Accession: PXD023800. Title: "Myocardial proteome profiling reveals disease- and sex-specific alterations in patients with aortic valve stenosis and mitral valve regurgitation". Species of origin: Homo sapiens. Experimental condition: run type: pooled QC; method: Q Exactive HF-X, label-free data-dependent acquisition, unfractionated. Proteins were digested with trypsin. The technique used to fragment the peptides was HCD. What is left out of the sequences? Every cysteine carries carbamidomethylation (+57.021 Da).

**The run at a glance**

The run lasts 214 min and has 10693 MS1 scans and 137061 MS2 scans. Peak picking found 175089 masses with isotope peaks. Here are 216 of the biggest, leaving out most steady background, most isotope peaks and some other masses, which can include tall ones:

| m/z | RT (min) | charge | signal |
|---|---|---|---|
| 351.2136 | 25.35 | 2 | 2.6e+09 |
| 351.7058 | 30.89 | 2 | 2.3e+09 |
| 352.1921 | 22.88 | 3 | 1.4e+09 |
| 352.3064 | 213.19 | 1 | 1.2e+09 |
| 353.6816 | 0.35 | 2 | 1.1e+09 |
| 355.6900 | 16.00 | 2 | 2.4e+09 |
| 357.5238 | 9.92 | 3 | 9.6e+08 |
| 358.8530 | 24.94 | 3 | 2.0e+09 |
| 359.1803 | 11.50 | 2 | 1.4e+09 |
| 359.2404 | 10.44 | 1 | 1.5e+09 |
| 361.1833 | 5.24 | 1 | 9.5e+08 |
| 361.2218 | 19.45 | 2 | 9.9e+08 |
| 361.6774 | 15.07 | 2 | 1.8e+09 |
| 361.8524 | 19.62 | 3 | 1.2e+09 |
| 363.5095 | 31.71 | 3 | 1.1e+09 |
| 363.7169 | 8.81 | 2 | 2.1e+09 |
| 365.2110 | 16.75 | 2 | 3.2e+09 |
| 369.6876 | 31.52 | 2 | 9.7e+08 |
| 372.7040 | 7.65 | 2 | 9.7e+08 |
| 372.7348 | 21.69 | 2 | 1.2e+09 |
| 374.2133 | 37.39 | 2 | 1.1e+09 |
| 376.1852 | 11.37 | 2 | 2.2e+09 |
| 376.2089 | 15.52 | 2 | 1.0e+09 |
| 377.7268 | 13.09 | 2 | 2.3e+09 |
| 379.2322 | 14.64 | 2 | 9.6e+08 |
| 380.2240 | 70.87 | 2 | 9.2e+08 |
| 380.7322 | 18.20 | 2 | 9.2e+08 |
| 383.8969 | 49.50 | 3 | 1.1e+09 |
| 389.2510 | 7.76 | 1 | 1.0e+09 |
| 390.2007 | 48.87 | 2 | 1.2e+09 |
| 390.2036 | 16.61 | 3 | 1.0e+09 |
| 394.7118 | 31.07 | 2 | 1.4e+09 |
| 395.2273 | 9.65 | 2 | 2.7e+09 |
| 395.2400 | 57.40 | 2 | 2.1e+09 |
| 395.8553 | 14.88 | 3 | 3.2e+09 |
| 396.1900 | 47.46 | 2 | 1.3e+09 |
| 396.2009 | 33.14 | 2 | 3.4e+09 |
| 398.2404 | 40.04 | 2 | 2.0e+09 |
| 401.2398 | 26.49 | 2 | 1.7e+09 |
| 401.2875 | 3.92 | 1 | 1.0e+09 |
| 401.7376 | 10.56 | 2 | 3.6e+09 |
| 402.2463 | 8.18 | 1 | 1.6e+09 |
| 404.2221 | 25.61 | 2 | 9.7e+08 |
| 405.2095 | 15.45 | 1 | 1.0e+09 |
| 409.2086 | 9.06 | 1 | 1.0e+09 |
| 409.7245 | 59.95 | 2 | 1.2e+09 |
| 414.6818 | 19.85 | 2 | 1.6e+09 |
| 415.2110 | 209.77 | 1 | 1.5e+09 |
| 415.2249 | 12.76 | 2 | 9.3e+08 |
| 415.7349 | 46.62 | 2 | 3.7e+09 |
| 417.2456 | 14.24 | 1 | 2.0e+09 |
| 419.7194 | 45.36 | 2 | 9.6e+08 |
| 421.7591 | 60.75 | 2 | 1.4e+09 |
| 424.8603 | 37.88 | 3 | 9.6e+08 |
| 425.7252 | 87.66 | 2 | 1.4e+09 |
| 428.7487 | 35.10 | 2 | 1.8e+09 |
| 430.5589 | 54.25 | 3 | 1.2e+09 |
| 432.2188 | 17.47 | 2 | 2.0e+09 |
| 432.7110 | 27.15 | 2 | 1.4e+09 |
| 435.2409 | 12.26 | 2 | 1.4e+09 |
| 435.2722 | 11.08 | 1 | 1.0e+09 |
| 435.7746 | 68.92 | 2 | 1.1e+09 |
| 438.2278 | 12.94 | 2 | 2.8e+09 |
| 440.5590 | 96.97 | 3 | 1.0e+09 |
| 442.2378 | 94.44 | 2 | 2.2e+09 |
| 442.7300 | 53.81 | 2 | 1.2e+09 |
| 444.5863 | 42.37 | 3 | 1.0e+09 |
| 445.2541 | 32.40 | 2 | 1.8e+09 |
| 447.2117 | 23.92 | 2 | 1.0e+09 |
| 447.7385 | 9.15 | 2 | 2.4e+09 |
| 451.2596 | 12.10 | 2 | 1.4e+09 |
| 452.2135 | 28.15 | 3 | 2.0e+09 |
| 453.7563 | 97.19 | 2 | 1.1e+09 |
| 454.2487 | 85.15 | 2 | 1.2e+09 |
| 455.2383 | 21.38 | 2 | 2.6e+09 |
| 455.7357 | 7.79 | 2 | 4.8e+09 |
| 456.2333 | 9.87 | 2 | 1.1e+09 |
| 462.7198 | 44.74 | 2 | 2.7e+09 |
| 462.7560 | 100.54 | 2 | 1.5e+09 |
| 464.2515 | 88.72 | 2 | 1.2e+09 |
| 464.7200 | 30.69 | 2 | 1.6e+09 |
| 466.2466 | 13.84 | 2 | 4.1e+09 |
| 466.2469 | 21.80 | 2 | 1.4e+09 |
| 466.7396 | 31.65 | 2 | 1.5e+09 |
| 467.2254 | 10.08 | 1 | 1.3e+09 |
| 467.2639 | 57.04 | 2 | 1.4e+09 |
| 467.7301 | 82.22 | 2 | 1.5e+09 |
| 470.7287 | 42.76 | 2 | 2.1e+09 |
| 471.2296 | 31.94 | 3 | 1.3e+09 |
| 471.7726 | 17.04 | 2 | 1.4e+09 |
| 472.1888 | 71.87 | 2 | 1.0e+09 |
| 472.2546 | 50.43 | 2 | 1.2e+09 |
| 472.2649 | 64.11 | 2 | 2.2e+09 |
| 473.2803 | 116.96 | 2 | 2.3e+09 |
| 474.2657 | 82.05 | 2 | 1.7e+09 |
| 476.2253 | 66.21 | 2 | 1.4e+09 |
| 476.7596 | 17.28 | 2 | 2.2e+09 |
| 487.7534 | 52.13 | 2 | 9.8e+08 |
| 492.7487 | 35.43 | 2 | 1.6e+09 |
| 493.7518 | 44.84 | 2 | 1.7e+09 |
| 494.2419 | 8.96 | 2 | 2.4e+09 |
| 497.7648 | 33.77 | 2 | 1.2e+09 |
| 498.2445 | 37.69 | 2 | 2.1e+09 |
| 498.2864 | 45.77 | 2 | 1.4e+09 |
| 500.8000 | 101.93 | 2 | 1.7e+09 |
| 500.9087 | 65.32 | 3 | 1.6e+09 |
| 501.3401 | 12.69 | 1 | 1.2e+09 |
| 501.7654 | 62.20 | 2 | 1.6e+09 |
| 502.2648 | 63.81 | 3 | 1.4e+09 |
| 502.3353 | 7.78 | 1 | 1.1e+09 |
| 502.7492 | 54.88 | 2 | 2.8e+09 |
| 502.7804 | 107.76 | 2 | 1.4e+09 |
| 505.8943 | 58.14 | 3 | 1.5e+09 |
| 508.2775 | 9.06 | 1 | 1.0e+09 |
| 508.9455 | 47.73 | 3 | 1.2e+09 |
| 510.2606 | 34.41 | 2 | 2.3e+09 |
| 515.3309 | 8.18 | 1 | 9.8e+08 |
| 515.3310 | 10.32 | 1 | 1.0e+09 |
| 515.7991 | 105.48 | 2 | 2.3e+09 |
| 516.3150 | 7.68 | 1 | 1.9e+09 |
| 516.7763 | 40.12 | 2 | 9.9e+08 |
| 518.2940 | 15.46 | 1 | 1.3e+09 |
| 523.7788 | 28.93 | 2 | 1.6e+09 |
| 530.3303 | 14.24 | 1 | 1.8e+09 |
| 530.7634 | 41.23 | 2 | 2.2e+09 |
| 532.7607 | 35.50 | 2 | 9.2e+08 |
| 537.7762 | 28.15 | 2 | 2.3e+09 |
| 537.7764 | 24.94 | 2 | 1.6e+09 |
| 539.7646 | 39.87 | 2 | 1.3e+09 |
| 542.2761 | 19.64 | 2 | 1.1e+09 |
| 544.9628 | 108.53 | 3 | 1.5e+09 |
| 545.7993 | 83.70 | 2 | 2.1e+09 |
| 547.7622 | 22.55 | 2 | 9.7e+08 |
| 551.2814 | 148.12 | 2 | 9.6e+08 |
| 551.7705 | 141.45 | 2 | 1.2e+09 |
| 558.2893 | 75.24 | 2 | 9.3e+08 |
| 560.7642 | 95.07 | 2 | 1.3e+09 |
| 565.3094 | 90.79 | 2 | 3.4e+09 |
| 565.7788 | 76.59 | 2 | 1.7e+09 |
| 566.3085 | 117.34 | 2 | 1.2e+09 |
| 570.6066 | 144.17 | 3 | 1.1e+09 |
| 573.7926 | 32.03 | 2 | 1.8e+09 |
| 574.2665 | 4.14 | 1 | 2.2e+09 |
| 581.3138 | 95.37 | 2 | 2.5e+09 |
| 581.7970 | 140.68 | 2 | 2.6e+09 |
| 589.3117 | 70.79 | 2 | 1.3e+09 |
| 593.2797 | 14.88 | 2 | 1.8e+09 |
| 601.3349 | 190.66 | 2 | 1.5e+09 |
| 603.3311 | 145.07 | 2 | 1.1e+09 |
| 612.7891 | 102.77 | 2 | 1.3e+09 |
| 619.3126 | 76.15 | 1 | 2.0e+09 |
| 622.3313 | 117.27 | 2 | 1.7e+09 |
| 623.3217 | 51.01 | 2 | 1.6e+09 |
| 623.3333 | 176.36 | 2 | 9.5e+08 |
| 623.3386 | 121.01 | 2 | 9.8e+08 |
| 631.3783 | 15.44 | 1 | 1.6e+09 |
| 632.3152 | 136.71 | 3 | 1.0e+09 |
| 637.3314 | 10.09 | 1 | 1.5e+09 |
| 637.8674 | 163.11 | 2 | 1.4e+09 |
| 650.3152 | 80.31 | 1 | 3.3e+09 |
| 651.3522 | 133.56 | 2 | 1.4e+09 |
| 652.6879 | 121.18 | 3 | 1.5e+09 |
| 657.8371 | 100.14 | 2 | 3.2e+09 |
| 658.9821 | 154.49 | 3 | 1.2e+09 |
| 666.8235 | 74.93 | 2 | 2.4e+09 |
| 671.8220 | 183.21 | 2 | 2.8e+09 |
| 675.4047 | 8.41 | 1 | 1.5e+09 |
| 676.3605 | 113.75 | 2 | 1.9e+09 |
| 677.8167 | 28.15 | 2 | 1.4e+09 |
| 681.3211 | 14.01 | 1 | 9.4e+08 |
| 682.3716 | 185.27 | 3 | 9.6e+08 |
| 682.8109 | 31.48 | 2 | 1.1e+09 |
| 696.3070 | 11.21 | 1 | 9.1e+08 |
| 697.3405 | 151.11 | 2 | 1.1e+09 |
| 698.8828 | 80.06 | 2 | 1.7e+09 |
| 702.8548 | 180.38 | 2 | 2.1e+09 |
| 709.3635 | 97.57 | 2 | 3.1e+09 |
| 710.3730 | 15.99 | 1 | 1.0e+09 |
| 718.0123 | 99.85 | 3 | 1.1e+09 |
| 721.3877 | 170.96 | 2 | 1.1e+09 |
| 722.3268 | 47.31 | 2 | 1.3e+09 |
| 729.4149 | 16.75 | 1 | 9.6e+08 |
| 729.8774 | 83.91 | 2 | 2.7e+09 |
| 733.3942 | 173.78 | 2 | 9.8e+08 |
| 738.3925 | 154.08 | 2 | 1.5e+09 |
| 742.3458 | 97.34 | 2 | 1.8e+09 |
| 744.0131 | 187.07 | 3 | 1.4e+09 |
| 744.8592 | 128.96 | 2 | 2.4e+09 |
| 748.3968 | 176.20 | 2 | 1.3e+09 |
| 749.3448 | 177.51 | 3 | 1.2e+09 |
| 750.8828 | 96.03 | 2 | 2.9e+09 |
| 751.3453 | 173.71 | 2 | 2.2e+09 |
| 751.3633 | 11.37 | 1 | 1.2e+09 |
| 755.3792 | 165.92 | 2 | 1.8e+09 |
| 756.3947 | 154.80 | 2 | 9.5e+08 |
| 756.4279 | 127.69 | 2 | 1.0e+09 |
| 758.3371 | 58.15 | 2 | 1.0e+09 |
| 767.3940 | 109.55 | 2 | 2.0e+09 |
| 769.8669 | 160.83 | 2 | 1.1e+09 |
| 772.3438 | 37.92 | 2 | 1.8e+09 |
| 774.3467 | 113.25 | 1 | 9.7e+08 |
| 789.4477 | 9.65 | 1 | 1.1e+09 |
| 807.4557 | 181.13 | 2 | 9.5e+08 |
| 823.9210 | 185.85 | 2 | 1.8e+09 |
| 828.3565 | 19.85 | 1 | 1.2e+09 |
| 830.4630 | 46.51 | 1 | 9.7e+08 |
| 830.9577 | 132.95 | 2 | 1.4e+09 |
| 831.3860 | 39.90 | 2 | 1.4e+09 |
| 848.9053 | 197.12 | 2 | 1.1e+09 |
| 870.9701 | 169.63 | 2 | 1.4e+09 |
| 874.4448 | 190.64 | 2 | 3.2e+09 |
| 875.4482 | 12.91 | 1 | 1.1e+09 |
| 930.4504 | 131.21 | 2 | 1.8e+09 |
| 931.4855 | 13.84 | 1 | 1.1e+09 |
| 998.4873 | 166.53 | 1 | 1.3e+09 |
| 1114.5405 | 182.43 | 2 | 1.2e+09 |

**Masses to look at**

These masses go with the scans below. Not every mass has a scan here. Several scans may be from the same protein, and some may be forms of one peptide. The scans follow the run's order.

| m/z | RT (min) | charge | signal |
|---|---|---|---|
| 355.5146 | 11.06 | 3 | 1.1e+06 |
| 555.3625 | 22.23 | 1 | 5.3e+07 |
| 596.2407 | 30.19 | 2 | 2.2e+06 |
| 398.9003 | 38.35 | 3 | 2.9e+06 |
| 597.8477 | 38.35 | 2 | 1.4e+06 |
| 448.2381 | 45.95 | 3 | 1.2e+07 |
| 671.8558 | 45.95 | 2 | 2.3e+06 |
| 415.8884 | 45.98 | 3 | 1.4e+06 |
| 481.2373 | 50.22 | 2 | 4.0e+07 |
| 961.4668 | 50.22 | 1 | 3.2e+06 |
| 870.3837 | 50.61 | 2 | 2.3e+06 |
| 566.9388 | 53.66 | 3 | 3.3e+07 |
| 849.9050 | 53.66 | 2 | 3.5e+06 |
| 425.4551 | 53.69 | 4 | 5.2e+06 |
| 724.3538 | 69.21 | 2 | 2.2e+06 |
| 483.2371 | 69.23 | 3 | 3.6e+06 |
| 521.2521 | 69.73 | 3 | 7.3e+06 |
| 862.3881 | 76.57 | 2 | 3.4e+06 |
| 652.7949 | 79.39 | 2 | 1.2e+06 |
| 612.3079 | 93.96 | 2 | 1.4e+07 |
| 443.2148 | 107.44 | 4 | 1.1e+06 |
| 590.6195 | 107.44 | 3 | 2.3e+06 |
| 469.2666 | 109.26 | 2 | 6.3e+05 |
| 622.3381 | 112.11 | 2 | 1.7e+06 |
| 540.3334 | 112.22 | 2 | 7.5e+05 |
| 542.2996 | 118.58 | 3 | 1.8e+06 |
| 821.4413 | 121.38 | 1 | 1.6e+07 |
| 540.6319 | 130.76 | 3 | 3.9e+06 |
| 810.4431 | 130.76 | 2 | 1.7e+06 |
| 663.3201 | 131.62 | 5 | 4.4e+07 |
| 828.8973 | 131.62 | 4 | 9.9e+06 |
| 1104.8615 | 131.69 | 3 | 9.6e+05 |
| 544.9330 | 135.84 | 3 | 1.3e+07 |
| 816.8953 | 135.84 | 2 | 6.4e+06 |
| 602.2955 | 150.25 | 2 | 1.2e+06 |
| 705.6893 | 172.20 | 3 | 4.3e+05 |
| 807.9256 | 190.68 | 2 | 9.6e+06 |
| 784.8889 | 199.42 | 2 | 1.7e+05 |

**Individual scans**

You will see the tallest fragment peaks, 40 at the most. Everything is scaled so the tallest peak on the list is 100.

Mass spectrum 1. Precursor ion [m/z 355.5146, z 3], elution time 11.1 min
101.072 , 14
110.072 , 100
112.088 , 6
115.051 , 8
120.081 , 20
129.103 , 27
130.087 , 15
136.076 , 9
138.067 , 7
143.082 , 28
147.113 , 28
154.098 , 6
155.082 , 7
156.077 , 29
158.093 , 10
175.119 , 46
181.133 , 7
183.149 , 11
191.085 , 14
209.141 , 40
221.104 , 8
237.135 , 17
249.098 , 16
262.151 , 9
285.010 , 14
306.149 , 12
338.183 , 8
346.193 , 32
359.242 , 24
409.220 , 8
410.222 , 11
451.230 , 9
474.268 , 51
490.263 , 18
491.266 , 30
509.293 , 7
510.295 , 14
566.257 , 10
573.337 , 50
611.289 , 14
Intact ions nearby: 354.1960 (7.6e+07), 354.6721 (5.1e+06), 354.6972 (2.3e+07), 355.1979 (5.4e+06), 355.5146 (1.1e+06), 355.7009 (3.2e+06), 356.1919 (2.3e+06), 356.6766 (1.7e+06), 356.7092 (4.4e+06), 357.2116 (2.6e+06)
Fragment matches: 175.12 y1 +R, 262.15 y2 +S, 611.29 y5 +PHD, 306.15 y5 2+, 115.05 b2 +GG, 158.09 y1-NH3, 101.07 immonium Q, 110.07 immonium H, 112.09 immonium R-NH3
Potential peptides:
1. GGQPLPHDSR selected as M+1 (low)
Protein: Obscurin-like protein 1 (OBSL1, O75147), if the peptide is right

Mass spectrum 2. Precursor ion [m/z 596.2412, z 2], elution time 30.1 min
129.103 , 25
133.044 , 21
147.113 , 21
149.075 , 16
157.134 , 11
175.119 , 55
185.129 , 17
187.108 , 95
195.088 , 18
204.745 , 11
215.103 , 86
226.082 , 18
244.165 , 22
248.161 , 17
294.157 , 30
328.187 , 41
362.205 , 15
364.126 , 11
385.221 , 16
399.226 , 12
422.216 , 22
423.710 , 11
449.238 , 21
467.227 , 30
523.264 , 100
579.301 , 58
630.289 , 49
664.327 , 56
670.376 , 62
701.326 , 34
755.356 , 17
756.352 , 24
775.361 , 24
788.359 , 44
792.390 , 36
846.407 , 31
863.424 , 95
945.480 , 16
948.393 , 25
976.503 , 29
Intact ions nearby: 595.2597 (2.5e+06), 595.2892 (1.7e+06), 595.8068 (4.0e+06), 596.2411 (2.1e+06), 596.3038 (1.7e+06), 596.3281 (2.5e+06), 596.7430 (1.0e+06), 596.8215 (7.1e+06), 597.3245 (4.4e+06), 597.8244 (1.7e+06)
Fragment matches: 175.12 y1 +R, 467.23 y3 +YE, 630.29 y4 +Y, 701.33 y5 +A, 788.36 y6 +S, 948.39 y7 +C, 226.08 b2-H2O, 133.04 immonium C(cam)
Potential peptides:
1. ENCSAYYER (high)
Protein: Catechol O-methyltransferase domain-containing protein 1 (COMTD1, Q86VU5)

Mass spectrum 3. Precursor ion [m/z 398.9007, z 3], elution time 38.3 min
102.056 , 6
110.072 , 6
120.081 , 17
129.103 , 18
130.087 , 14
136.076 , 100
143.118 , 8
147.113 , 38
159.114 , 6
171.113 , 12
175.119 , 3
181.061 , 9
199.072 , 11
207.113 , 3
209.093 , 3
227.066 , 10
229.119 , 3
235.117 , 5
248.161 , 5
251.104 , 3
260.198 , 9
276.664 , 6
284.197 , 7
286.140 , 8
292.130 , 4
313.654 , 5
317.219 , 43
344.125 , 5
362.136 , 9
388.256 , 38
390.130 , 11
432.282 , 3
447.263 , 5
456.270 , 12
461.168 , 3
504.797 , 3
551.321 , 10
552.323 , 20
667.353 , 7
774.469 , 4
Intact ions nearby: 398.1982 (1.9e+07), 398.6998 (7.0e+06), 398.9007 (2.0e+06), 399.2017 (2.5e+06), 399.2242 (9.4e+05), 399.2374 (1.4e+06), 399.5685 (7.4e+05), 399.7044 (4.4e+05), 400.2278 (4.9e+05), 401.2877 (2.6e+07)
Fragment matches: 147.11 y1 +K, 248.16 y2 +T, 432.28 y4 +AL, 774.47 y8, 456.27 y9 2+ +H, 504.80 y10 2+ +P, 129.10 y1-H2O, 130.09 y1-NH3, 447.26 y9-H2O 2+, 159.11 a2, 110.07 immonium H
Potential peptides:
1. VSPHSGVVALTK (high)
Protein: Isoform C of Fibulin-1 (FBLN1, P23142-4)

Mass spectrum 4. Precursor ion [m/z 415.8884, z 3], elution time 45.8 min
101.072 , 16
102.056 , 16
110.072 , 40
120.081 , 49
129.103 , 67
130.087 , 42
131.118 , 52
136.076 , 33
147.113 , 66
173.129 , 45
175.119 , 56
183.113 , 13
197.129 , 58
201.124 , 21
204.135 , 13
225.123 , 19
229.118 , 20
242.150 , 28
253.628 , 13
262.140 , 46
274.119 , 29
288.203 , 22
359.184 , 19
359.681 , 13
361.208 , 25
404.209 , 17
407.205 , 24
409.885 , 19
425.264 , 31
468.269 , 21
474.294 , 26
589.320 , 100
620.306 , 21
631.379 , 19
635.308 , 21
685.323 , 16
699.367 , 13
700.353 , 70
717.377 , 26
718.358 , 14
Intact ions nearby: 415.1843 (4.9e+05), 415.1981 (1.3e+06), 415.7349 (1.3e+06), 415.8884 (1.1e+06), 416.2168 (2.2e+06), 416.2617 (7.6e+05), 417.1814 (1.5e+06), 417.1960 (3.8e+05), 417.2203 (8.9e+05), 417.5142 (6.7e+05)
Fragment matches: 175.12 y1 +R, 288.20 y2 +L, 425.26 y3 +H, 699.37 y5-NH3, 102.06 a1, 409.89 p-H2O 3+, 101.07 immonium Q, 110.07 immonium H, 120.08 immonium F, 136.08 immonium Y
Potential peptides:
1. EFRPYQHLR (very low)
Protein: Cytochrome c oxidase subunit 6A2, mitochondrial (COX6A2, Q02221), if the peptide is right

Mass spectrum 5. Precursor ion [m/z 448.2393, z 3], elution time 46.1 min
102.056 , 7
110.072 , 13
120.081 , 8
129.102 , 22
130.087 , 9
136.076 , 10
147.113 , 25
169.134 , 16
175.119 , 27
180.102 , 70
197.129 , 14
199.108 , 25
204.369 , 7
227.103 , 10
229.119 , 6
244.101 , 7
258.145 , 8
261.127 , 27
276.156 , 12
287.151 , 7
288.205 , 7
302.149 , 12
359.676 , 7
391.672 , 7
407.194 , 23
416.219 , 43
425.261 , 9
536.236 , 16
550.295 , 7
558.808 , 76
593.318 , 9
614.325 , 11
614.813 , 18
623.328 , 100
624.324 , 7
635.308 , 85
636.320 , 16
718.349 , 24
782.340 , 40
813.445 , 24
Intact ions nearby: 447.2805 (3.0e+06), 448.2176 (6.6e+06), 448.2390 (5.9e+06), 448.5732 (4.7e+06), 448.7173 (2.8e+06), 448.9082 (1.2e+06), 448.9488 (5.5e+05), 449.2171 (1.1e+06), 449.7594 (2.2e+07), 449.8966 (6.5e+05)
Fragment matches: 175.12 y1 +R, 288.21 y2 +L, 425.26 y3 +H, 813.45 y6 +PYQ, 558.81 y8 2+ +FR, 623.33 y9 2+ +E, 227.10 b2 +PE, 550.30 y8-NH3 2+, 614.33 y9-H2O 2+, 614.81 y9-NH3 2+, 199.11 a2, 102.06 immonium E, 110.07 immonium H, 120.08 immonium F, 136.08 immonium Y
Potential peptides:
1. PEFRPYQHLR (high)
Protein: Cytochrome c oxidase subunit 6A2, mitochondrial (COX6A2, Q02221)

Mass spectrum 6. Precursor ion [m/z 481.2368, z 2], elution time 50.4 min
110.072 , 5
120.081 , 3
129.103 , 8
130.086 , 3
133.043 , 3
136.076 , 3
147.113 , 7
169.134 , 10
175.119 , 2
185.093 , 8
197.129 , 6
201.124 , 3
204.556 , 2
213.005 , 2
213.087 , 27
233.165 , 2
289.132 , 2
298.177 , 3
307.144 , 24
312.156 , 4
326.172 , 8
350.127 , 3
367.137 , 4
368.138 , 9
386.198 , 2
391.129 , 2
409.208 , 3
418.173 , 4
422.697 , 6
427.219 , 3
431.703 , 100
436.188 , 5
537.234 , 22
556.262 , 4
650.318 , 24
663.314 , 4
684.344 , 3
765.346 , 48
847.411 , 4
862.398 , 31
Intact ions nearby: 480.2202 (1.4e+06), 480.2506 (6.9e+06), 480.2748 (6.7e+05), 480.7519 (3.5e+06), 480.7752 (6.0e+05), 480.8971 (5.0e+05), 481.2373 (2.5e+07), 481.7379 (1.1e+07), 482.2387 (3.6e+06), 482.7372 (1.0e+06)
Fragment matches: 147.11 y1 +K, 307.14 y2 +C, 436.19 y3 +E, 537.23 y4 +T, 650.32 y5 +I, 765.35 y6 +D, 862.40 y7 +P, 431.70 y7 2+, 197.13 b2 +VP, 312.16 b3 +D, 129.10 y1-H2O, 130.09 y1-NH3, 289.13 y2-H2O, 418.17 y3-H2O, 422.70 y7-H2O 2+, 169.13 a2, 185.09 internal PD-CO, 213.09 internal PD, 326.17 internal PDI, 391.13 internal TEC, 427.22 internal PDIT, 556.26 internal PDITE, 133.04 immonium C(cam)
Potential peptides:
1. VPDITECK (high)
Protein: NADH dehydrogenase [ubiquinone] 1 beta subcomplex subunit 10 (NDUFB10, O96000)

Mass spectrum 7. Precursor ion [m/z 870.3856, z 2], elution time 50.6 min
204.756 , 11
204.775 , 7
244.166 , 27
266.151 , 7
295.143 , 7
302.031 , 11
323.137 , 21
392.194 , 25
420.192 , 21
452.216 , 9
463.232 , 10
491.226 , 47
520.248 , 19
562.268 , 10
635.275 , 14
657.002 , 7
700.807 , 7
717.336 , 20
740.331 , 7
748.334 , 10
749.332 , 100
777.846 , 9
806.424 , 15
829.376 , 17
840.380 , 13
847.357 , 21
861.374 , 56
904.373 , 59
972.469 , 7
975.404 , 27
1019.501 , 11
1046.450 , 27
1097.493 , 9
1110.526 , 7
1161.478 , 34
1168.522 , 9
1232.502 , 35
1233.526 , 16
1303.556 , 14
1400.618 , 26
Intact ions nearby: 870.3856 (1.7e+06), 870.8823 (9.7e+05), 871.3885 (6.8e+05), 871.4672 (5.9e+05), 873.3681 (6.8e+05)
Fragment matches: 244.17 y2 +PK, 520.25 y4 +M(ox)E, 635.28 y5 +D, 847.36 y7 +PD, 904.37 y8 +G, 975.40 y9 +A, 1046.45 y10 +A, 1161.48 y11 +D, 1232.50 y12 +A, 1303.56 y13 +A, 1400.62 y14 +P, 700.81 y14 2+, 749.33 y15 2+ +P, 777.85 y16 2+ +G, 840.38 y8-CH4SO, 1168.52 y12-CH4SO, 717.34 y15-CH4SO 2+, 740.33 y15-H2O 2+, 323.14 b4-NH3, 420.19 b5-NH3, 491.23 b6-NH3, 562.27 b7-NH3, 748.33 b9-NH3, 972.47 b12-H2O, 861.37 p-H2O 2+, 266.15 internal PPA, 452.22 internal PPAAD
Potential peptides:
1. QGGPPAADAAGPDDM(ox)EPK (high)
Protein: Sarcospan (SSPN, Q14714)

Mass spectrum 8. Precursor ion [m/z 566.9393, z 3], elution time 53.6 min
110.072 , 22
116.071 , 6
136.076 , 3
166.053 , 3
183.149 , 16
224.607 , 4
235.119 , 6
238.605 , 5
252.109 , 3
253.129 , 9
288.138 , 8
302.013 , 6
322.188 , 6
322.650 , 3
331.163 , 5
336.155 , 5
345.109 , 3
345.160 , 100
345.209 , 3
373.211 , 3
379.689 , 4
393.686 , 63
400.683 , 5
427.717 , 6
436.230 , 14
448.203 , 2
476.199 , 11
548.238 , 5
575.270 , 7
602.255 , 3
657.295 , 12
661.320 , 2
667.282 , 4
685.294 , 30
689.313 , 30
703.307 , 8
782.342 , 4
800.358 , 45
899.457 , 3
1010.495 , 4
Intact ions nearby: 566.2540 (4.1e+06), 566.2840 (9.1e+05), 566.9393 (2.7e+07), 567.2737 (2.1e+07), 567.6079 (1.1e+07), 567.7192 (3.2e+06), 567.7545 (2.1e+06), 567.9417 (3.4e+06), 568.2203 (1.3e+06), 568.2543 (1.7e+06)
Fragment matches: 116.07 y1 +P, 253.13 y2 +H, 602.26 y5 +GYE, 703.31 y6 +T, 800.36 y7 +P, 400.68 y7 2+, 1010.50 y9 +PL, 252.11 b2 +HN, 476.20 b4 +SH, 238.61 b4 2+, 575.27 b5 +V, 288.14 b5 2+, 689.31 b6 +N, 345.16 b6 2+, 393.69 b7 2+ +P, 899.46 b8 +L, 235.12 y2-H2O, 685.29 y6-H2O, 782.34 y7-H2O, 336.16 b6-H2O 2+, 448.20 a4, 661.32 a6, 548.24 internal PTGYE, 110.07 immonium H, 136.08 immonium Y
Potential peptides:
1. HNSHVNPLPTGYEHP (high)
Protein: Cytochrome c oxidase subunit 6A2, mitochondrial (COX6A2, Q02221)

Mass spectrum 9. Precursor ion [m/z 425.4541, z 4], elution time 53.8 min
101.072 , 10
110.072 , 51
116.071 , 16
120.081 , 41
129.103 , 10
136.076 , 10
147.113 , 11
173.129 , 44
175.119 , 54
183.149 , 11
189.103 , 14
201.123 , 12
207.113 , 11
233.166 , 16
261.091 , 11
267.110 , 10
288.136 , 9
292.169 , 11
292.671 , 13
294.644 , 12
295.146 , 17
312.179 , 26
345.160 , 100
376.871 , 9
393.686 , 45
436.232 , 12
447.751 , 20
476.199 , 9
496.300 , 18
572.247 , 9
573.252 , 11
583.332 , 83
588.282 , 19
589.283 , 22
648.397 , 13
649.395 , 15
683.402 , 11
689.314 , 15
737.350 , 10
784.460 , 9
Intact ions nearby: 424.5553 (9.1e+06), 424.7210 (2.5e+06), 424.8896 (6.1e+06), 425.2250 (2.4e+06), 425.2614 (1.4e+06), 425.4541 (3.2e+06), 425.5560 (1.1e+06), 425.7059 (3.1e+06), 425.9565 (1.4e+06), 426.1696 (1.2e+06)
Fragment matches: 116.07 y1 +P, 476.20 b4, 288.14 b5 2+ +V, 689.31 b6 +N, 345.16 b6 2+, 393.69 b7 2+ +P, 110.07 immonium H, 136.08 immonium Y
Potential peptides:
1. HNSHVNPLPTGYEHP (low)
Protein: Cytochrome c oxidase subunit 6A2, mitochondrial (COX6A2, Q02221), if the peptide is right

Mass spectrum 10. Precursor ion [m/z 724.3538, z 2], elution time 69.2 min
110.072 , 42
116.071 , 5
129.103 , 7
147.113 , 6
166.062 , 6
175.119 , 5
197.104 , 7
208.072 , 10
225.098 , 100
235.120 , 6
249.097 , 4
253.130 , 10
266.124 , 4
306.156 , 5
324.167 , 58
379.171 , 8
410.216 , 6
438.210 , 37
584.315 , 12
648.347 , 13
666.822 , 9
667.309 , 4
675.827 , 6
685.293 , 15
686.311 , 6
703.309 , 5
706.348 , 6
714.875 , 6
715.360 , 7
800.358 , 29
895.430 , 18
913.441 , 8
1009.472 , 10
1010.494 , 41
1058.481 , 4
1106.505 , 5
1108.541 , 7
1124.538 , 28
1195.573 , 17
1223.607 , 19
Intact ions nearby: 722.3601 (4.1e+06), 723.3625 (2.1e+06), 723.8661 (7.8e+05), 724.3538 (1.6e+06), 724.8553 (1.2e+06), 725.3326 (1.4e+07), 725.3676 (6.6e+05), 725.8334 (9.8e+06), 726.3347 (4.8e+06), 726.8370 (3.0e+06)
Relative to scan 8, the neutral mass is about 251.10 Da lighter. Shared peaks include that scan's y1, y2, y6, y7 and y9. Shifted by that mass: scan 8's b4 to 225.10 (b2 here), b5 to 324.17 (b3 here), b6 to 438.21 (b4 here), b8 to 648.35 (b6 here).
Fragment matches: 116.07 y1 +P, 253.13 y2 +H, 703.31 y6, 800.36 y7 +P, 913.44 y8 +L, 1010.49 y9 +P, 1124.54 y10 +N, 1223.61 y11 +V, 225.10 b2 +SH, 324.17 b3 +V, 438.21 b4 +N, 648.35 b6 +PL, 1195.57 b11, 666.82 b12 2+ +H, 235.12 y2-H2O, 685.29 y6-H2O, 895.43 y8-H2O, 306.16 b3-H2O, 197.10 a2, 410.22 a4, 110.07 immonium H
Potential peptides:
1. SHVNPLPTGYEHP (high)
Protein: Cytochrome c oxidase subunit 6A2, mitochondrial (COX6A2, Q02221)

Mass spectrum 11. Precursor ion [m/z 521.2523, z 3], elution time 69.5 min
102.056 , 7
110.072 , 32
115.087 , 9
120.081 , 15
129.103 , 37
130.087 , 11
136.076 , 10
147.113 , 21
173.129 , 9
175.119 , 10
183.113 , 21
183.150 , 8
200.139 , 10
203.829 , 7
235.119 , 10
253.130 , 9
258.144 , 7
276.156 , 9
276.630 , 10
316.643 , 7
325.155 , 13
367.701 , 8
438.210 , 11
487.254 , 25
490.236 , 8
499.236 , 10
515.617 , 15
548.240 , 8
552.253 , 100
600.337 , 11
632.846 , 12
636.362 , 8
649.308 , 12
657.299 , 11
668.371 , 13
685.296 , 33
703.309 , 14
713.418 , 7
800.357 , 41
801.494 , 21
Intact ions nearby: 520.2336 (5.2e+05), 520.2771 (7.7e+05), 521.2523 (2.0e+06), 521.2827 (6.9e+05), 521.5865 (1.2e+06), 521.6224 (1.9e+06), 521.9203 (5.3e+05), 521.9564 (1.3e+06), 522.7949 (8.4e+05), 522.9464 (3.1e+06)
Compared with scan 10, the neutral mass is about 114.04 Da heavier. Recurring here: that scan's y2, y6 and y7. Shifted by that mass: that scan's b3 to 438.21 (b4 here), b4 to 552.25 (b5 here).
Fragment matches: 253.13 y2 +HP, 703.31 y6, 800.36 y7 +P, 438.21 b4, 552.25 b5 +N, 276.63 b5 2+, 649.31 b6 +P, 325.16 b6 2+, 235.12 y2-H2O, 685.30 y6-H2O, 316.64 b6-NH3 2+, 548.24 internal PTGYE, 102.06 immonium E, 110.07 immonium H, 136.08 immonium Y
Potential peptides:
1. NSHVNPLPTGYEHP (fairly high)
Protein: Cytochrome c oxidase subunit 6A2, mitochondrial (COX6A2, Q02221)

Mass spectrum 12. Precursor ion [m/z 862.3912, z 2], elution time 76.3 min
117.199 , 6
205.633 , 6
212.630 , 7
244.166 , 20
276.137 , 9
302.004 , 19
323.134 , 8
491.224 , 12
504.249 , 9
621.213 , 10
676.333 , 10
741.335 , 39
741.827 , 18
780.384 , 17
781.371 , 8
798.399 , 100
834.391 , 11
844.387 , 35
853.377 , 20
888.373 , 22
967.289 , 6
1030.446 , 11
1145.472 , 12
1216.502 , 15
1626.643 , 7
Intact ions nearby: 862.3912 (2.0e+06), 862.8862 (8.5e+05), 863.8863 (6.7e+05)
Relative to scan 7, this peptide measures about 15.99 Da lighter. Shared peaks include scan 7's y2. Moved by the same mass: scan 7's y4 to 504.25, y8 to 888.37, y10 to 1030.45, y11 to 1145.47, y12 to 1216.50.
Fragment matches: 244.17 y2 +PK, 504.25 y4 +ME, 888.37 y8, 1030.45 y10 +AA, 1145.47 y11 +D, 1216.50 y12 +A, 741.34 y15 2+ +PPA, 323.13 b4-NH3, 491.22 b6-NH3, 853.38 p-H2O 2+
Potential peptides:
1. QGGPPAADAAGPDDMEPK (fairly high)
Protein: Sarcospan (SSPN, Q14714)

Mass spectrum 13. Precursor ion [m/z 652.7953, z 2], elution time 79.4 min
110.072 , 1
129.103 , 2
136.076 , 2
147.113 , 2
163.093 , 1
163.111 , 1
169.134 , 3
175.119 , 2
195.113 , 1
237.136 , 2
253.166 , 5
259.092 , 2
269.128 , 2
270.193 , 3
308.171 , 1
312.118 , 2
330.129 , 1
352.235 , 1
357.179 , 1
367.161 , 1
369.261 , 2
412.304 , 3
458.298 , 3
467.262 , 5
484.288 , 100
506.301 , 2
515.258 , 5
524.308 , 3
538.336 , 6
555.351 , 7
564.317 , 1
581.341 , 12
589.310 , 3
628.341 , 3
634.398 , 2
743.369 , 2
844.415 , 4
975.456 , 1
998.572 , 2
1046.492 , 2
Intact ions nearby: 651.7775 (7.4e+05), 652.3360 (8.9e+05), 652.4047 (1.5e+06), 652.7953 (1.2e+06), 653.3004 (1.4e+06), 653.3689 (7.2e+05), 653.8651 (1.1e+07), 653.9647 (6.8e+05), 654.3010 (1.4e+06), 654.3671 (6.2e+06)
Fragment matches: 175.12 y1 +R, 515.26 y5, 628.34 y6 +L, 743.37 y7 +D, 844.42 y8 +T, 975.46 y9 +M, 1046.49 y10 +A, 259.09 b2 +EE, 330.13 b3 +A, 312.12 b3-H2O
Potential peptides:
1. EEAMTDLPAGDR (fairly high)
Protein: Death domain-containing protein CRADD (CRADD, P78560)

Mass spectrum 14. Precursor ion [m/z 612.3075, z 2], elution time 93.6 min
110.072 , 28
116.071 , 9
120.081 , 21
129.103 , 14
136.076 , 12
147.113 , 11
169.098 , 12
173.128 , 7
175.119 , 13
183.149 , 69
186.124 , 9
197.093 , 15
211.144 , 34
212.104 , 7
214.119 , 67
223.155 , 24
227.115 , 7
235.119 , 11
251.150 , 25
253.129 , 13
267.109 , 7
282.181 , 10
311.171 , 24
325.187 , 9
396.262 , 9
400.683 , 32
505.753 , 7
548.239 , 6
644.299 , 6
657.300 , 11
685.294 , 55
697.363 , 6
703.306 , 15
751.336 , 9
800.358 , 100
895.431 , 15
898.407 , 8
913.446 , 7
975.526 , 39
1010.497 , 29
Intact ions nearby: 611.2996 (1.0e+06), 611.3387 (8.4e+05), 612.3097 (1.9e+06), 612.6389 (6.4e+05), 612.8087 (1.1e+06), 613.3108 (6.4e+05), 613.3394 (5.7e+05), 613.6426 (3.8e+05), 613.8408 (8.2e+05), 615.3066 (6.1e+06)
Relative to scan 10, the neutral mass is about 224.09 Da lighter. Recurring here: that scan's y1, y2, y6, y7, y8 and y9. Shifted by that mass: that scan's b4 to 214.12 (b2 here).
Fragment matches: 116.07 y1 +P, 253.13 y2 +H, 703.31 y6, 800.36 y7 +P, 400.68 y7 2+, 913.45 y8 +L, 1010.50 y9 +P, 505.75 y9 2+, 214.12 b2 +VN, 311.17 b3 +P, 235.12 y2-H2O, 685.29 y6-H2O, 895.43 y8-H2O, 197.09 b2-NH3, 186.12 a2, 183.15 internal PL-CO, 211.14 internal PL, 212.10 internal NP, 267.11 internal EH, 325.19 internal NPL, 548.24 internal PTGYE, 110.07 immonium H, 136.08 immonium Y
Potential peptides:
1. VNPLPTGYEHP (high)
Protein: Cytochrome c oxidase subunit 6A2, mitochondrial (COX6A2, Q02221)

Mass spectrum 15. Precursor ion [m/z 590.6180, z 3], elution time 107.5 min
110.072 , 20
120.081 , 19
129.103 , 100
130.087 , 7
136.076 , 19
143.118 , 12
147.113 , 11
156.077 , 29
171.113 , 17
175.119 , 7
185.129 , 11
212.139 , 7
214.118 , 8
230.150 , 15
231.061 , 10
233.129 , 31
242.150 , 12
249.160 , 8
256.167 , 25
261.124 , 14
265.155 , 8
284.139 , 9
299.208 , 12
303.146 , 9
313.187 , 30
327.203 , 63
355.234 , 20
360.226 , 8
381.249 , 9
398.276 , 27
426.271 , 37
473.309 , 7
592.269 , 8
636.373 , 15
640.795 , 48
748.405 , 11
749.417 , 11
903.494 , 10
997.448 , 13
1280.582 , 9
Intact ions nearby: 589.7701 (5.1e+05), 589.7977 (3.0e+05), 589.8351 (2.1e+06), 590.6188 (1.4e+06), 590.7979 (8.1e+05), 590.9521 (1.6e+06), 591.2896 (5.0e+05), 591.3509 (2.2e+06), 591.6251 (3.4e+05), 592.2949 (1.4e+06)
Fragment matches: 156.08 y1 +H, 303.15 y2 +F, 997.45 y9, 592.27 y10 2+ +W, 1280.58 y11 +P, 640.80 y11 2+, 230.15 b2 +TK, 327.20 b3 +P, 212.14 b2-H2O, 299.21 a3, 110.07 immonium H, 120.08 immonium F, 136.08 immonium Y
Potential peptides:
1. TKPYPWGDGNHTLFH (high)
Protein: Cytochrome c oxidase subunit 6A2, mitochondrial (COX6A2, Q02221)

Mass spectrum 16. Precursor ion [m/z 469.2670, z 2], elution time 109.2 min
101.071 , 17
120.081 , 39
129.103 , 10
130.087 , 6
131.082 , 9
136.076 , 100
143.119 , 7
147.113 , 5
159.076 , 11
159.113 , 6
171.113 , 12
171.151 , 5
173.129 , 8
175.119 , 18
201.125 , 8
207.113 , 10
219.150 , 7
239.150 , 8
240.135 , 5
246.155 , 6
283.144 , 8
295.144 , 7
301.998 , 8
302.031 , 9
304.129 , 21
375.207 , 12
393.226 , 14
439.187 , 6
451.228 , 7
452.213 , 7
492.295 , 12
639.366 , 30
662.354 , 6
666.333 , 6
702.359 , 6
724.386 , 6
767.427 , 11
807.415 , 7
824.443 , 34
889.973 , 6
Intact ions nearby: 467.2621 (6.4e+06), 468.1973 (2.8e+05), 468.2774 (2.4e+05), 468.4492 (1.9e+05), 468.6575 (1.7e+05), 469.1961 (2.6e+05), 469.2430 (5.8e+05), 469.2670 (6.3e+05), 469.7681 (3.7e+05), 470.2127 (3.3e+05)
Fragment matches: 175.12 y1 +R, 246.16 y2 +A, 393.23 y3 +F, 492.30 y4 +V, 639.37 y5 +F, 767.43 y6 +Q, 824.44 y7 +G, 171.11 b2 +IG, 807.42 y7-NH3, 143.12 a2, 375.21 internal QFV, 101.07 immonium Q, 120.08 immonium F
Potential peptides:
1. IGQFVFAR (high)
Protein: L-aminoadipate-semialdehyde dehydrogenase-phosphopantetheinyl transferase (AASDHPPT, Q9NRN7)

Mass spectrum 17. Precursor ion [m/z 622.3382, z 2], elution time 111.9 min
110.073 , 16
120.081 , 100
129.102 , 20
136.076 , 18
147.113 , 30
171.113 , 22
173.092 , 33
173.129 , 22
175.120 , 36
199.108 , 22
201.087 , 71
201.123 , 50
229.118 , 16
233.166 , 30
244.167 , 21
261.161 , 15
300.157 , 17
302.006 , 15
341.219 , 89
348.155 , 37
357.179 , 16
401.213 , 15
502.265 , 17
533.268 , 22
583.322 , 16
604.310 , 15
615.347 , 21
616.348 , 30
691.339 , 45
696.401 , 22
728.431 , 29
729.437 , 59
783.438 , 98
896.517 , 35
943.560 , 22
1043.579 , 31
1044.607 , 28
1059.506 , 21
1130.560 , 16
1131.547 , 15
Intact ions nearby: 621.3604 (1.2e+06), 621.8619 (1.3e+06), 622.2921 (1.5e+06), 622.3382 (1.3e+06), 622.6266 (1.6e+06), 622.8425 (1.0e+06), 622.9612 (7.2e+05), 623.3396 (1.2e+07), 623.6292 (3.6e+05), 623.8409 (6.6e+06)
Fragment matches: 147.11 y1 +K, 244.17 y2 +P, 341.22 y3 +P, 583.32 y5 +NQ, 696.40 y6 +L, 783.44 y7 +S, 896.52 y8 +L, 1043.58 y9 +F, 201.09 b2 +AE, 348.16 b3 +F, 129.10 y1-H2O, 173.09 a2, 173.13 internal LS-CO, 201.12 internal LS, 233.17 internal FL-CO, 261.16 internal FL, 120.08 immonium F
Potential peptides:
1. AEFLSLNQPPK (high)
Protein: Inactive phospholipid phosphatase 7 (PLPP7, Q8NBV4)
Likely co-fragmented peptide: TPTTILLTPER (2+, m/z 621.36): 175.12 y1, 199.11 b2, 300.16 b3, 401.21 y3, 502.27 y4, 615.35 y5, 728.43 y6

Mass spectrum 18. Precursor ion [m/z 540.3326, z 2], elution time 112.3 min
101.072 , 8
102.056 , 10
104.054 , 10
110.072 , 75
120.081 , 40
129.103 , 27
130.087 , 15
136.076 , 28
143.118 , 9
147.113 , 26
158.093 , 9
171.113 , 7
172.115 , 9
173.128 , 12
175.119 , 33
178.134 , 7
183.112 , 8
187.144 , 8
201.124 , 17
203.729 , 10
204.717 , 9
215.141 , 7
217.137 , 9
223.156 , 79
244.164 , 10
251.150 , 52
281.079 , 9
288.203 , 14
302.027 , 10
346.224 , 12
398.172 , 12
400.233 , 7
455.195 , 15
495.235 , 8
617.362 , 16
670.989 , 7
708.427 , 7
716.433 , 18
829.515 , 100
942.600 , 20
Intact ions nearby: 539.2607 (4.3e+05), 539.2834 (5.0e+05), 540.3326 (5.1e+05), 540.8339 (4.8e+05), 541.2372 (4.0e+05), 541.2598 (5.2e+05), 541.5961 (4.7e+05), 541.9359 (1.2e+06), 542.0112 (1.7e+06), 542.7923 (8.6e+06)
Fragment matches: 175.12 y1 +R, 288.20 y2 +L, 617.36 y5 +LSE, 716.43 y6 +V, 829.52 y7 +L, 942.60 y8 +I, 251.15 b2 +HI, 158.09 y1-NH3, 346.22 b3-H2O, 223.16 a2, 173.13 internal LS-CO, 183.11 internal LS-H2O, 201.12 internal LS, 102.06 immonium E, 110.07 immonium H
Potential peptides:
1. HILVLSELR (high)
Protein: Obscurin-like protein 1 (OBSL1, O75147)

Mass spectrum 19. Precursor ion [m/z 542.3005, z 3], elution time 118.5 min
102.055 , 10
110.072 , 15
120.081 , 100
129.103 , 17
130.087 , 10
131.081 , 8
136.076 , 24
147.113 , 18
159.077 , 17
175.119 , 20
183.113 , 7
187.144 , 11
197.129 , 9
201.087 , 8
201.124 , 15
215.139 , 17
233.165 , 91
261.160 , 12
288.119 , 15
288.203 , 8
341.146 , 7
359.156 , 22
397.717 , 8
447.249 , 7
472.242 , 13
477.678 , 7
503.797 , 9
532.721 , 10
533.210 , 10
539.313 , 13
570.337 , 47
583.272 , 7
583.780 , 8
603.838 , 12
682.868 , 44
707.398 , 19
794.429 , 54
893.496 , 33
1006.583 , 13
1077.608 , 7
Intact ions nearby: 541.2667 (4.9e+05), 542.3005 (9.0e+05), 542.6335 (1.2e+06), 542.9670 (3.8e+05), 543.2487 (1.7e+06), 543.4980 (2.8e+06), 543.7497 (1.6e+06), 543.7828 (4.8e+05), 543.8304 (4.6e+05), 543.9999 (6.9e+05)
Fragment matches: 175.12 y1 +R, 570.34 y5, 707.40 y6 +H, 794.43 y7 +S, 397.72 y7 2+, 893.50 y8 +V, 447.25 y8 2+, 1006.58 y9 +L, 503.80 y9 2+, 1077.61 y10 +A, 539.31 y10 2+, 603.84 y11 2+ +E, 682.87 y13 2+ +SA, 261.16 b2 +FI, 233.17 a2, 131.08 internal SA-CO, 159.08 internal SA, 183.11 internal IS-H2O, 201.09 internal AE, 201.12 internal IS, 288.12 internal SAE, 359.16 internal SAEA, 102.06 immonium E, 110.07 immonium H, 120.08 immonium F
Potential peptides:
1. FISAEALVSHPQVAR (high)
Protein: Leucine-rich repeat-containing protein 14B (LRRC14B, A6NHZ5)

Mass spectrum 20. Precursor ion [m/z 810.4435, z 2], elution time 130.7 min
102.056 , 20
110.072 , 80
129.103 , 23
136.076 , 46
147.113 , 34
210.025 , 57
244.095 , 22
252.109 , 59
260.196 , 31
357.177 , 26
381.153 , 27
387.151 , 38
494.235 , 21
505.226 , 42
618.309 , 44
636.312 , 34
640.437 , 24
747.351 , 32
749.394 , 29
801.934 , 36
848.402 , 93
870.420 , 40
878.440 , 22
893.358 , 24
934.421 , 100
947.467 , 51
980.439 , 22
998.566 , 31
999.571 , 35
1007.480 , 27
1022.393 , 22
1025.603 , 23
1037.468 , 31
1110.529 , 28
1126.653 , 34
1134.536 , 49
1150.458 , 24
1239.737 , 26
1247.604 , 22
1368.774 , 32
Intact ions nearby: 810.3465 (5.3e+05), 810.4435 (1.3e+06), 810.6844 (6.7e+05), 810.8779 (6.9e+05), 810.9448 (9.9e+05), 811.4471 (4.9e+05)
Fragment matches: 147.11 y1 +K, 260.20 y2 +L, 640.44 y6, 1025.60 y10, 1126.65 y11 +T, 1239.74 y12 +L, 1368.77 y13 +E, 252.11 b2 +HN, 381.15 b3 +E, 494.24 b4 +L, 980.44 b9, 1037.47 b10 +G, 1247.60 b12 +PL, 129.10 y1-H2O, 801.93 p-NH3 2+, 357.18 internal NEL, 102.06 immonium E, 110.07 immonium H
Potential peptides:
1. HNELTGDNVGPLILK (high)
Protein: CDGSH iron-sulfur domain-containing protein 2 (CISD2, Q8N5K1)

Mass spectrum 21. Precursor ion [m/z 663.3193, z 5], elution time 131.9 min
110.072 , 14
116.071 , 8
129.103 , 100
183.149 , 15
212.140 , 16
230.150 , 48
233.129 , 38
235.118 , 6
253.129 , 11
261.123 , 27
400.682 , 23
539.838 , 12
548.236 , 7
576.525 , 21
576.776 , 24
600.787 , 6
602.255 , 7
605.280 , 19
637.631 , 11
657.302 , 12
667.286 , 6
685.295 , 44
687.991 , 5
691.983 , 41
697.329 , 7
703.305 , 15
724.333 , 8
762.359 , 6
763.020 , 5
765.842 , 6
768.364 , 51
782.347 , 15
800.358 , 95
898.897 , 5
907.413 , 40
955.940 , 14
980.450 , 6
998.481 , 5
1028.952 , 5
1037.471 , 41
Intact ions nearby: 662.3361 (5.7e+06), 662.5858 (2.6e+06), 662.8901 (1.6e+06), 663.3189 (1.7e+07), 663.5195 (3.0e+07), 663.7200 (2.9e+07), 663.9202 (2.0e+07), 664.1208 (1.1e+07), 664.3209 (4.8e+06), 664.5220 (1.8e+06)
Against scan 8, this peptide measures about 1613.76 Da heavier. Shared peaks include that scan's y1, y2, y5, y6, y7 and y7 2+.
Fragment matches: 116.07 y1 +P, 253.13 y2 +H, 602.26 y5 +GYE, 703.31 y6 +T, 800.36 y7 +P, 400.68 y7 2+, 230.15 b2 +TK, 697.33 b18 3+, 768.36 b20 3+ +VN, 235.12 y2-H2O, 685.30 y6-H2O, 782.35 y7-H2O, 212.14 b2-H2O, 233.13 internal PY-CO, 261.12 internal PY, 548.24 internal PTGYE, 110.07 immonium H
Potential peptides:
1. TKPYPWGDGNHTLFHNSHVNPLPTGYEHP (fairly high)
Protein: Cytochrome c oxidase subunit 6A2, mitochondrial (COX6A2, Q02221)

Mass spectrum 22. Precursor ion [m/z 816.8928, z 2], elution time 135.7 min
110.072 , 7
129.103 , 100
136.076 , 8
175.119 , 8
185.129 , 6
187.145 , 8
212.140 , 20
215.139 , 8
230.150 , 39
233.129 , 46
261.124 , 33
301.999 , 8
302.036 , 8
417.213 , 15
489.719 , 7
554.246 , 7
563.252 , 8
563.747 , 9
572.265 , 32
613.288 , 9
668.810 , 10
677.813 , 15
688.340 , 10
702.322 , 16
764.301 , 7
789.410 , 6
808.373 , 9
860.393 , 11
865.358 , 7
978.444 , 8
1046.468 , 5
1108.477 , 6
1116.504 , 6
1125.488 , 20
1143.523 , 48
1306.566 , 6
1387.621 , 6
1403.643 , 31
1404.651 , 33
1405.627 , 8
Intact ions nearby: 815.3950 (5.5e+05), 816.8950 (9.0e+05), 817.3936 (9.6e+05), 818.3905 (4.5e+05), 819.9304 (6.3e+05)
Compared with scan 15, the neutral mass is about 137.06 Da lighter. Shared peaks include that scan's b2. Moved by the same mass, divided by the ion's charge: scan 15's y9 to 860.39 (y8 here), y11 to 1143.52 (y10 here), y11 2+ to 572.27 (y10 2+ here).
Fragment matches: 688.34 y6, 860.39 y8 +GD, 1046.47 y9 +W, 1143.52 y10 +P, 572.27 y10 2+, 1403.64 y12 +PY, 702.32 y12 2+, 230.15 b2 +TK, 1116.50 b10, 677.81 b12 2+ +HT, 563.75 y10-NH3 2+, 212.14 b2-H2O, 668.81 b12-H2O 2+, 808.37 p-NH3 2+, 187.15 internal TL-CO, 215.14 internal TL, 233.13 internal PY-CO, 261.12 internal PY, 110.07 immonium H, 136.08 immonium Y, 1404.65 y12 isotope
Potential peptides:
1. TKPYPWGDGNHTLF (high)
Protein: Cytochrome c oxidase subunit 6A2, mitochondrial (COX6A2, Q02221)

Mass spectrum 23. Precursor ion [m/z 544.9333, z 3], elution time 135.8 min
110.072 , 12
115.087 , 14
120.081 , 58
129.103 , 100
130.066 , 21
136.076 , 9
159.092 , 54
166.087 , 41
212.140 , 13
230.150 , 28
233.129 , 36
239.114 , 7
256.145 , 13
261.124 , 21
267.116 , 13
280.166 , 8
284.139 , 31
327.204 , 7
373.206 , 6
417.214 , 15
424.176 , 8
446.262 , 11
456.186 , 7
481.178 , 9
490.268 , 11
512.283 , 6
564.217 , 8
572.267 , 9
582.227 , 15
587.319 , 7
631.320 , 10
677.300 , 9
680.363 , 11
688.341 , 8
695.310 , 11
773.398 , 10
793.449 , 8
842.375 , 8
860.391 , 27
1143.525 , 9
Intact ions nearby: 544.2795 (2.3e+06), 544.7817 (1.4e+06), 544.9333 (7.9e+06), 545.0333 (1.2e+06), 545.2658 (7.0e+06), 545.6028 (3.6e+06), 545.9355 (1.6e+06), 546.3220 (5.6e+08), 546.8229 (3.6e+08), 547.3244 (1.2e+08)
The same neutral mass as scan 22, in a different charge state and at about the same time. Recurring here: that scan's b2, y6, y8, y10 and y10 2+.
Fragment matches: 166.09 y1 +F, 631.32 y5, 688.34 y6 +G, 860.39 y8 +GD, 1143.53 y10 +PW, 572.27 y10 2+, 230.15 b2 +TK, 327.20 b3 +P, 490.27 b4 +Y, 587.32 b5 +P, 773.40 b6 +W, 842.38 y8-H2O, 212.14 b2-H2O, 233.13 internal PY-CO, 239.11 internal HT, 256.15 internal PW-CO, 261.12 internal PY, 284.14 internal PW, 456.19 internal PWGD, 110.07 immonium H, 120.08 immonium F, 136.08 immonium Y, 159.09 immonium W
Potential peptides:
1. TKPYPWGDGNHTLF (high)
Protein: Cytochrome c oxidase subunit 6A2, mitochondrial (COX6A2, Q02221)

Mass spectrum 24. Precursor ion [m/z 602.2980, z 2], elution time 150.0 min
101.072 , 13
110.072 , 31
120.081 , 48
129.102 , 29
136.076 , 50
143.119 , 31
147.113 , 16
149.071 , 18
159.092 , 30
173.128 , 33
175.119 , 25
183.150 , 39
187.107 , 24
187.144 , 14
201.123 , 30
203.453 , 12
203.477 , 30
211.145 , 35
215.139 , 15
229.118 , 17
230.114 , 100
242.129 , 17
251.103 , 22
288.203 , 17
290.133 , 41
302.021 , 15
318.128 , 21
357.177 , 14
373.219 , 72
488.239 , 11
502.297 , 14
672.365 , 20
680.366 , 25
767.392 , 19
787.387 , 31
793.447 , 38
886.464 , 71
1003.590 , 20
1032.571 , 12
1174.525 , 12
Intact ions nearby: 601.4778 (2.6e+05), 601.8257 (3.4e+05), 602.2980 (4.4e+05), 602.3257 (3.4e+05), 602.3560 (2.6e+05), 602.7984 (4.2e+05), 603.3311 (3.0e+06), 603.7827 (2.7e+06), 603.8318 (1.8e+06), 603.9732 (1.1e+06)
Fragment matches: 175.12 y1 +R, 373.22 y3 +PT, 488.24 y4 +D, 672.37 y6 +AI, 787.39 y7 +D, 886.46 y8 +V, 318.13 b2 +WM, 290.13 a2, 159.09 immonium W
Potential peptides:
1. WMVDAIDPTR (high)
Protein: Outer mitochondrial transmembrane helix translocase (ATAD1, Q8NBU5)

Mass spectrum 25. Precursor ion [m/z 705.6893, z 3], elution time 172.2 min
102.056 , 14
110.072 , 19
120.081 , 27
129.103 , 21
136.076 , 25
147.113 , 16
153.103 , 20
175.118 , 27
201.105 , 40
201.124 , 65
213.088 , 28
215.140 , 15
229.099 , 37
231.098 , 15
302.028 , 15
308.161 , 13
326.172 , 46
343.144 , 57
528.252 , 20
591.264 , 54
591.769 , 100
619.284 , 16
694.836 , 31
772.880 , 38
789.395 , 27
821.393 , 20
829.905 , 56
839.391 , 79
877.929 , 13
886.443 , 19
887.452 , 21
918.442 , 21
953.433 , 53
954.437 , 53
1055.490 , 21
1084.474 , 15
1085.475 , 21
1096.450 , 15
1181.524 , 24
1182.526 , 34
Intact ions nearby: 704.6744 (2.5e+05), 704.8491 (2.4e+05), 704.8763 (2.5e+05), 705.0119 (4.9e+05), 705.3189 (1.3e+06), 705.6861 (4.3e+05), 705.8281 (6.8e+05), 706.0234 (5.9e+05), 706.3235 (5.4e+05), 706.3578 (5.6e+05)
Fragment matches: 175.12 y1 +R, 619.28 y5, 789.40 y7 +GL, 918.44 y8 +E, 1055.49 y9 +H, 528.25 y9 2+, 694.84 y12 2+ +GYL, 772.88 y14 2+ +GV, 829.91 y15 2+ +N, 886.44 y16 2+ +L, 231.10 b2 +ET, 821.39 y15-NH3 2+, 877.93 y16-NH3 2+, 213.09 b2-H2O, 326.17 b3-H2O, 102.06 a1, 110.07 immonium H, 136.08 immonium Y
Potential peptides:
1. ETLLNGVGYLHEGLSPMER (high)
Protein: U5 small nuclear ribonucleoprotein 200 kDa helicase (SNRNP200, O75643)
Likely co-fragmented peptide: DIPMNPMCIYR (2+, m/z 705.32): 839.39 y6, 953.43 y7, 1084.47 y8, 1181.52 y9

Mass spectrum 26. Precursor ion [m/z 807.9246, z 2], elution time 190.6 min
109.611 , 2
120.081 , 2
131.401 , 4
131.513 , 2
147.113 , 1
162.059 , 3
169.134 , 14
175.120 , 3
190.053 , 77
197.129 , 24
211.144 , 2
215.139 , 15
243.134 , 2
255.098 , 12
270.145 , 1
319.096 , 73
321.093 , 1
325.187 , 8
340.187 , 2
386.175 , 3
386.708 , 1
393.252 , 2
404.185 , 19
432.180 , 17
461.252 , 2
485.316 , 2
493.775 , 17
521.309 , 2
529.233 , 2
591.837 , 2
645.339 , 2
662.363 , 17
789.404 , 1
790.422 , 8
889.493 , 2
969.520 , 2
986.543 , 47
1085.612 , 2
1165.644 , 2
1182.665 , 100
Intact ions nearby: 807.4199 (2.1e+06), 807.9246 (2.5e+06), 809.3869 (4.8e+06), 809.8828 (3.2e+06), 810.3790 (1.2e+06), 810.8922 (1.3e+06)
Fragment matches: none made
Potential peptides: none found

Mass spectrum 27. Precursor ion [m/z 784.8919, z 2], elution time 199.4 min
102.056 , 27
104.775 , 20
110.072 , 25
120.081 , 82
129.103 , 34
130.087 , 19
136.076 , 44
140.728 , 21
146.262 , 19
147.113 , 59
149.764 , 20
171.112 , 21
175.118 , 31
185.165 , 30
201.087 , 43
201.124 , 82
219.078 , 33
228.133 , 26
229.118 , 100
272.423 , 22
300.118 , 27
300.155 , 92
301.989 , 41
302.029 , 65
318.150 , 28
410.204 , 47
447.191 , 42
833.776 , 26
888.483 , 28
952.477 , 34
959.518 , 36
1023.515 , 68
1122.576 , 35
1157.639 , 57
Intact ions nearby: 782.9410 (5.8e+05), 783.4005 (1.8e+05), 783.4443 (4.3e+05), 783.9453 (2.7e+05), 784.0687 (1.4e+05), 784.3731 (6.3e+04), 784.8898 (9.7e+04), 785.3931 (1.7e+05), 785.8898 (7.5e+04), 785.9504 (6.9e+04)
Fragment matches: 147.11 y1 +K, 952.48 y8, 1023.52 y9 +A, 1122.58 y10 +V, 229.12 b2 +DL, 300.16 b3 +A, 447.19 b4 +M(ox), 129.10 y1-H2O, 130.09 y1-NH3, 888.48 y8-CH4SO, 959.52 y9-CH4SO, 201.12 a2, 318.15 internal AM(ox)V
Potential peptides:
1. DLAM(ox)VASDMM(ox)VLLK (low)
2. DLAM(ox)VASDM(ox)MVLLK (low)
Protein: Retinoid-inducible serine carboxypeptidase (SCPEP1, Q9HB40)

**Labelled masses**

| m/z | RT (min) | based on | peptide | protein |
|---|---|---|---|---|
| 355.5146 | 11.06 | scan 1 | GGQPLPHDSR selected as M+1 (uncertain) | OBSL1, if the peptide is right |
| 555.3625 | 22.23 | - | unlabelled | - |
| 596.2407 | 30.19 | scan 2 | ENCSAYYER | COMTD1 |
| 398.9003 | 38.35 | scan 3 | VSPHSGVVALTK | FBLN1 |
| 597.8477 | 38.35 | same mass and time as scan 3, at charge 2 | VSPHSGVVALTK | FBLN1 |
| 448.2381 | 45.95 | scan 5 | PEFRPYQHLR | COX6A2 |
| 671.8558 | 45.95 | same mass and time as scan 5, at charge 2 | PEFRPYQHLR | COX6A2 |
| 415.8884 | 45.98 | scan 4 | EFRPYQHLR (only a guess) | COX6A2, if the peptide is right |
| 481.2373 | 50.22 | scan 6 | VPDITECK | NDUFB10 |
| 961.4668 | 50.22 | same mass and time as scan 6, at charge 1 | VPDITECK | NDUFB10 |
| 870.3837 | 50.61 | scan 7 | QGGPPAADAAGPDDM(ox)EPK | SSPN |
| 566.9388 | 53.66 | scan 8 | HNSHVNPLPTGYEHP | COX6A2 |
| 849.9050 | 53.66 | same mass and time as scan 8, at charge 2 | HNSHVNPLPTGYEHP | COX6A2 |
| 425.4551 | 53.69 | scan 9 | HNSHVNPLPTGYEHP (only a guess) | COX6A2, if the peptide is right |
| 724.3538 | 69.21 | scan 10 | SHVNPLPTGYEHP | COX6A2 |
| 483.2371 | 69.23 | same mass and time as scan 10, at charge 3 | SHVNPLPTGYEHP | COX6A2 |
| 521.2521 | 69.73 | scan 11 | NSHVNPLPTGYEHP | COX6A2 |
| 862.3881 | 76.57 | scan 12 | QGGPPAADAAGPDDMEPK | SSPN |
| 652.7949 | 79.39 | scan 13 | EEAMTDLPAGDR | CRADD |
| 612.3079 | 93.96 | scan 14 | VNPLPTGYEHP | COX6A2 |
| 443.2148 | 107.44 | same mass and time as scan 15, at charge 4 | TKPYPWGDGNHTLFH | COX6A2 |
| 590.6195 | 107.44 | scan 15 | TKPYPWGDGNHTLFH | COX6A2 |
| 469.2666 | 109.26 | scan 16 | IGQFVFAR | AASDHPPT |
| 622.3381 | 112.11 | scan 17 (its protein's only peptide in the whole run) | AEFLSLNQPPK | PLPP7 (rests on one peptide) |
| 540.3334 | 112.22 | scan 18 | HILVLSELR | OBSL1 |
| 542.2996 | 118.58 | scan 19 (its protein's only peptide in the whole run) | FISAEALVSHPQVAR | LRRC14B (rests on one peptide) |
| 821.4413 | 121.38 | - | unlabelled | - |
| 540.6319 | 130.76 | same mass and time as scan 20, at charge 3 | HNELTGDNVGPLILK | CISD2 |
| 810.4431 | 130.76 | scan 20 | HNELTGDNVGPLILK | CISD2 |
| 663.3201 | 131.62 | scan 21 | TKPYPWGDGNHTLFHNSHVNPLPTGYEHP | COX6A2 |
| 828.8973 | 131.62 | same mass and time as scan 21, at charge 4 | TKPYPWGDGNHTLFHNSHVNPLPTGYEHP | COX6A2 |
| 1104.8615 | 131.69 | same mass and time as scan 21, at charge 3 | TKPYPWGDGNHTLFHNSHVNPLPTGYEHP | COX6A2 |
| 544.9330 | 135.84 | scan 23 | TKPYPWGDGNHTLF | COX6A2 |
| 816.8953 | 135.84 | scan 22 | TKPYPWGDGNHTLF | COX6A2 |
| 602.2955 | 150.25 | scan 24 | WMVDAIDPTR | ATAD1 |
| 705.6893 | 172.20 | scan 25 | ETLLNGVGYLHEGLSPMER | SNRNP200 |
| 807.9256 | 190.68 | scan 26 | unlabelled | - |
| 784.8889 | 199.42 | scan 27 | DLAM(ox)VASDMM(ox)VLLK (site uncertain) | SCPEP1 |

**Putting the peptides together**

- Scans 5, 8, 10, 11, 14, 15, 21, 22 and 23: 8 peptides of Cytochrome c oxidase subunit 6A2, mitochondrial (COX6A2, Q02221). These scans cover residues 57-66 and 69-97 of its 97 residues. Scans 4 and 9 may belong here too.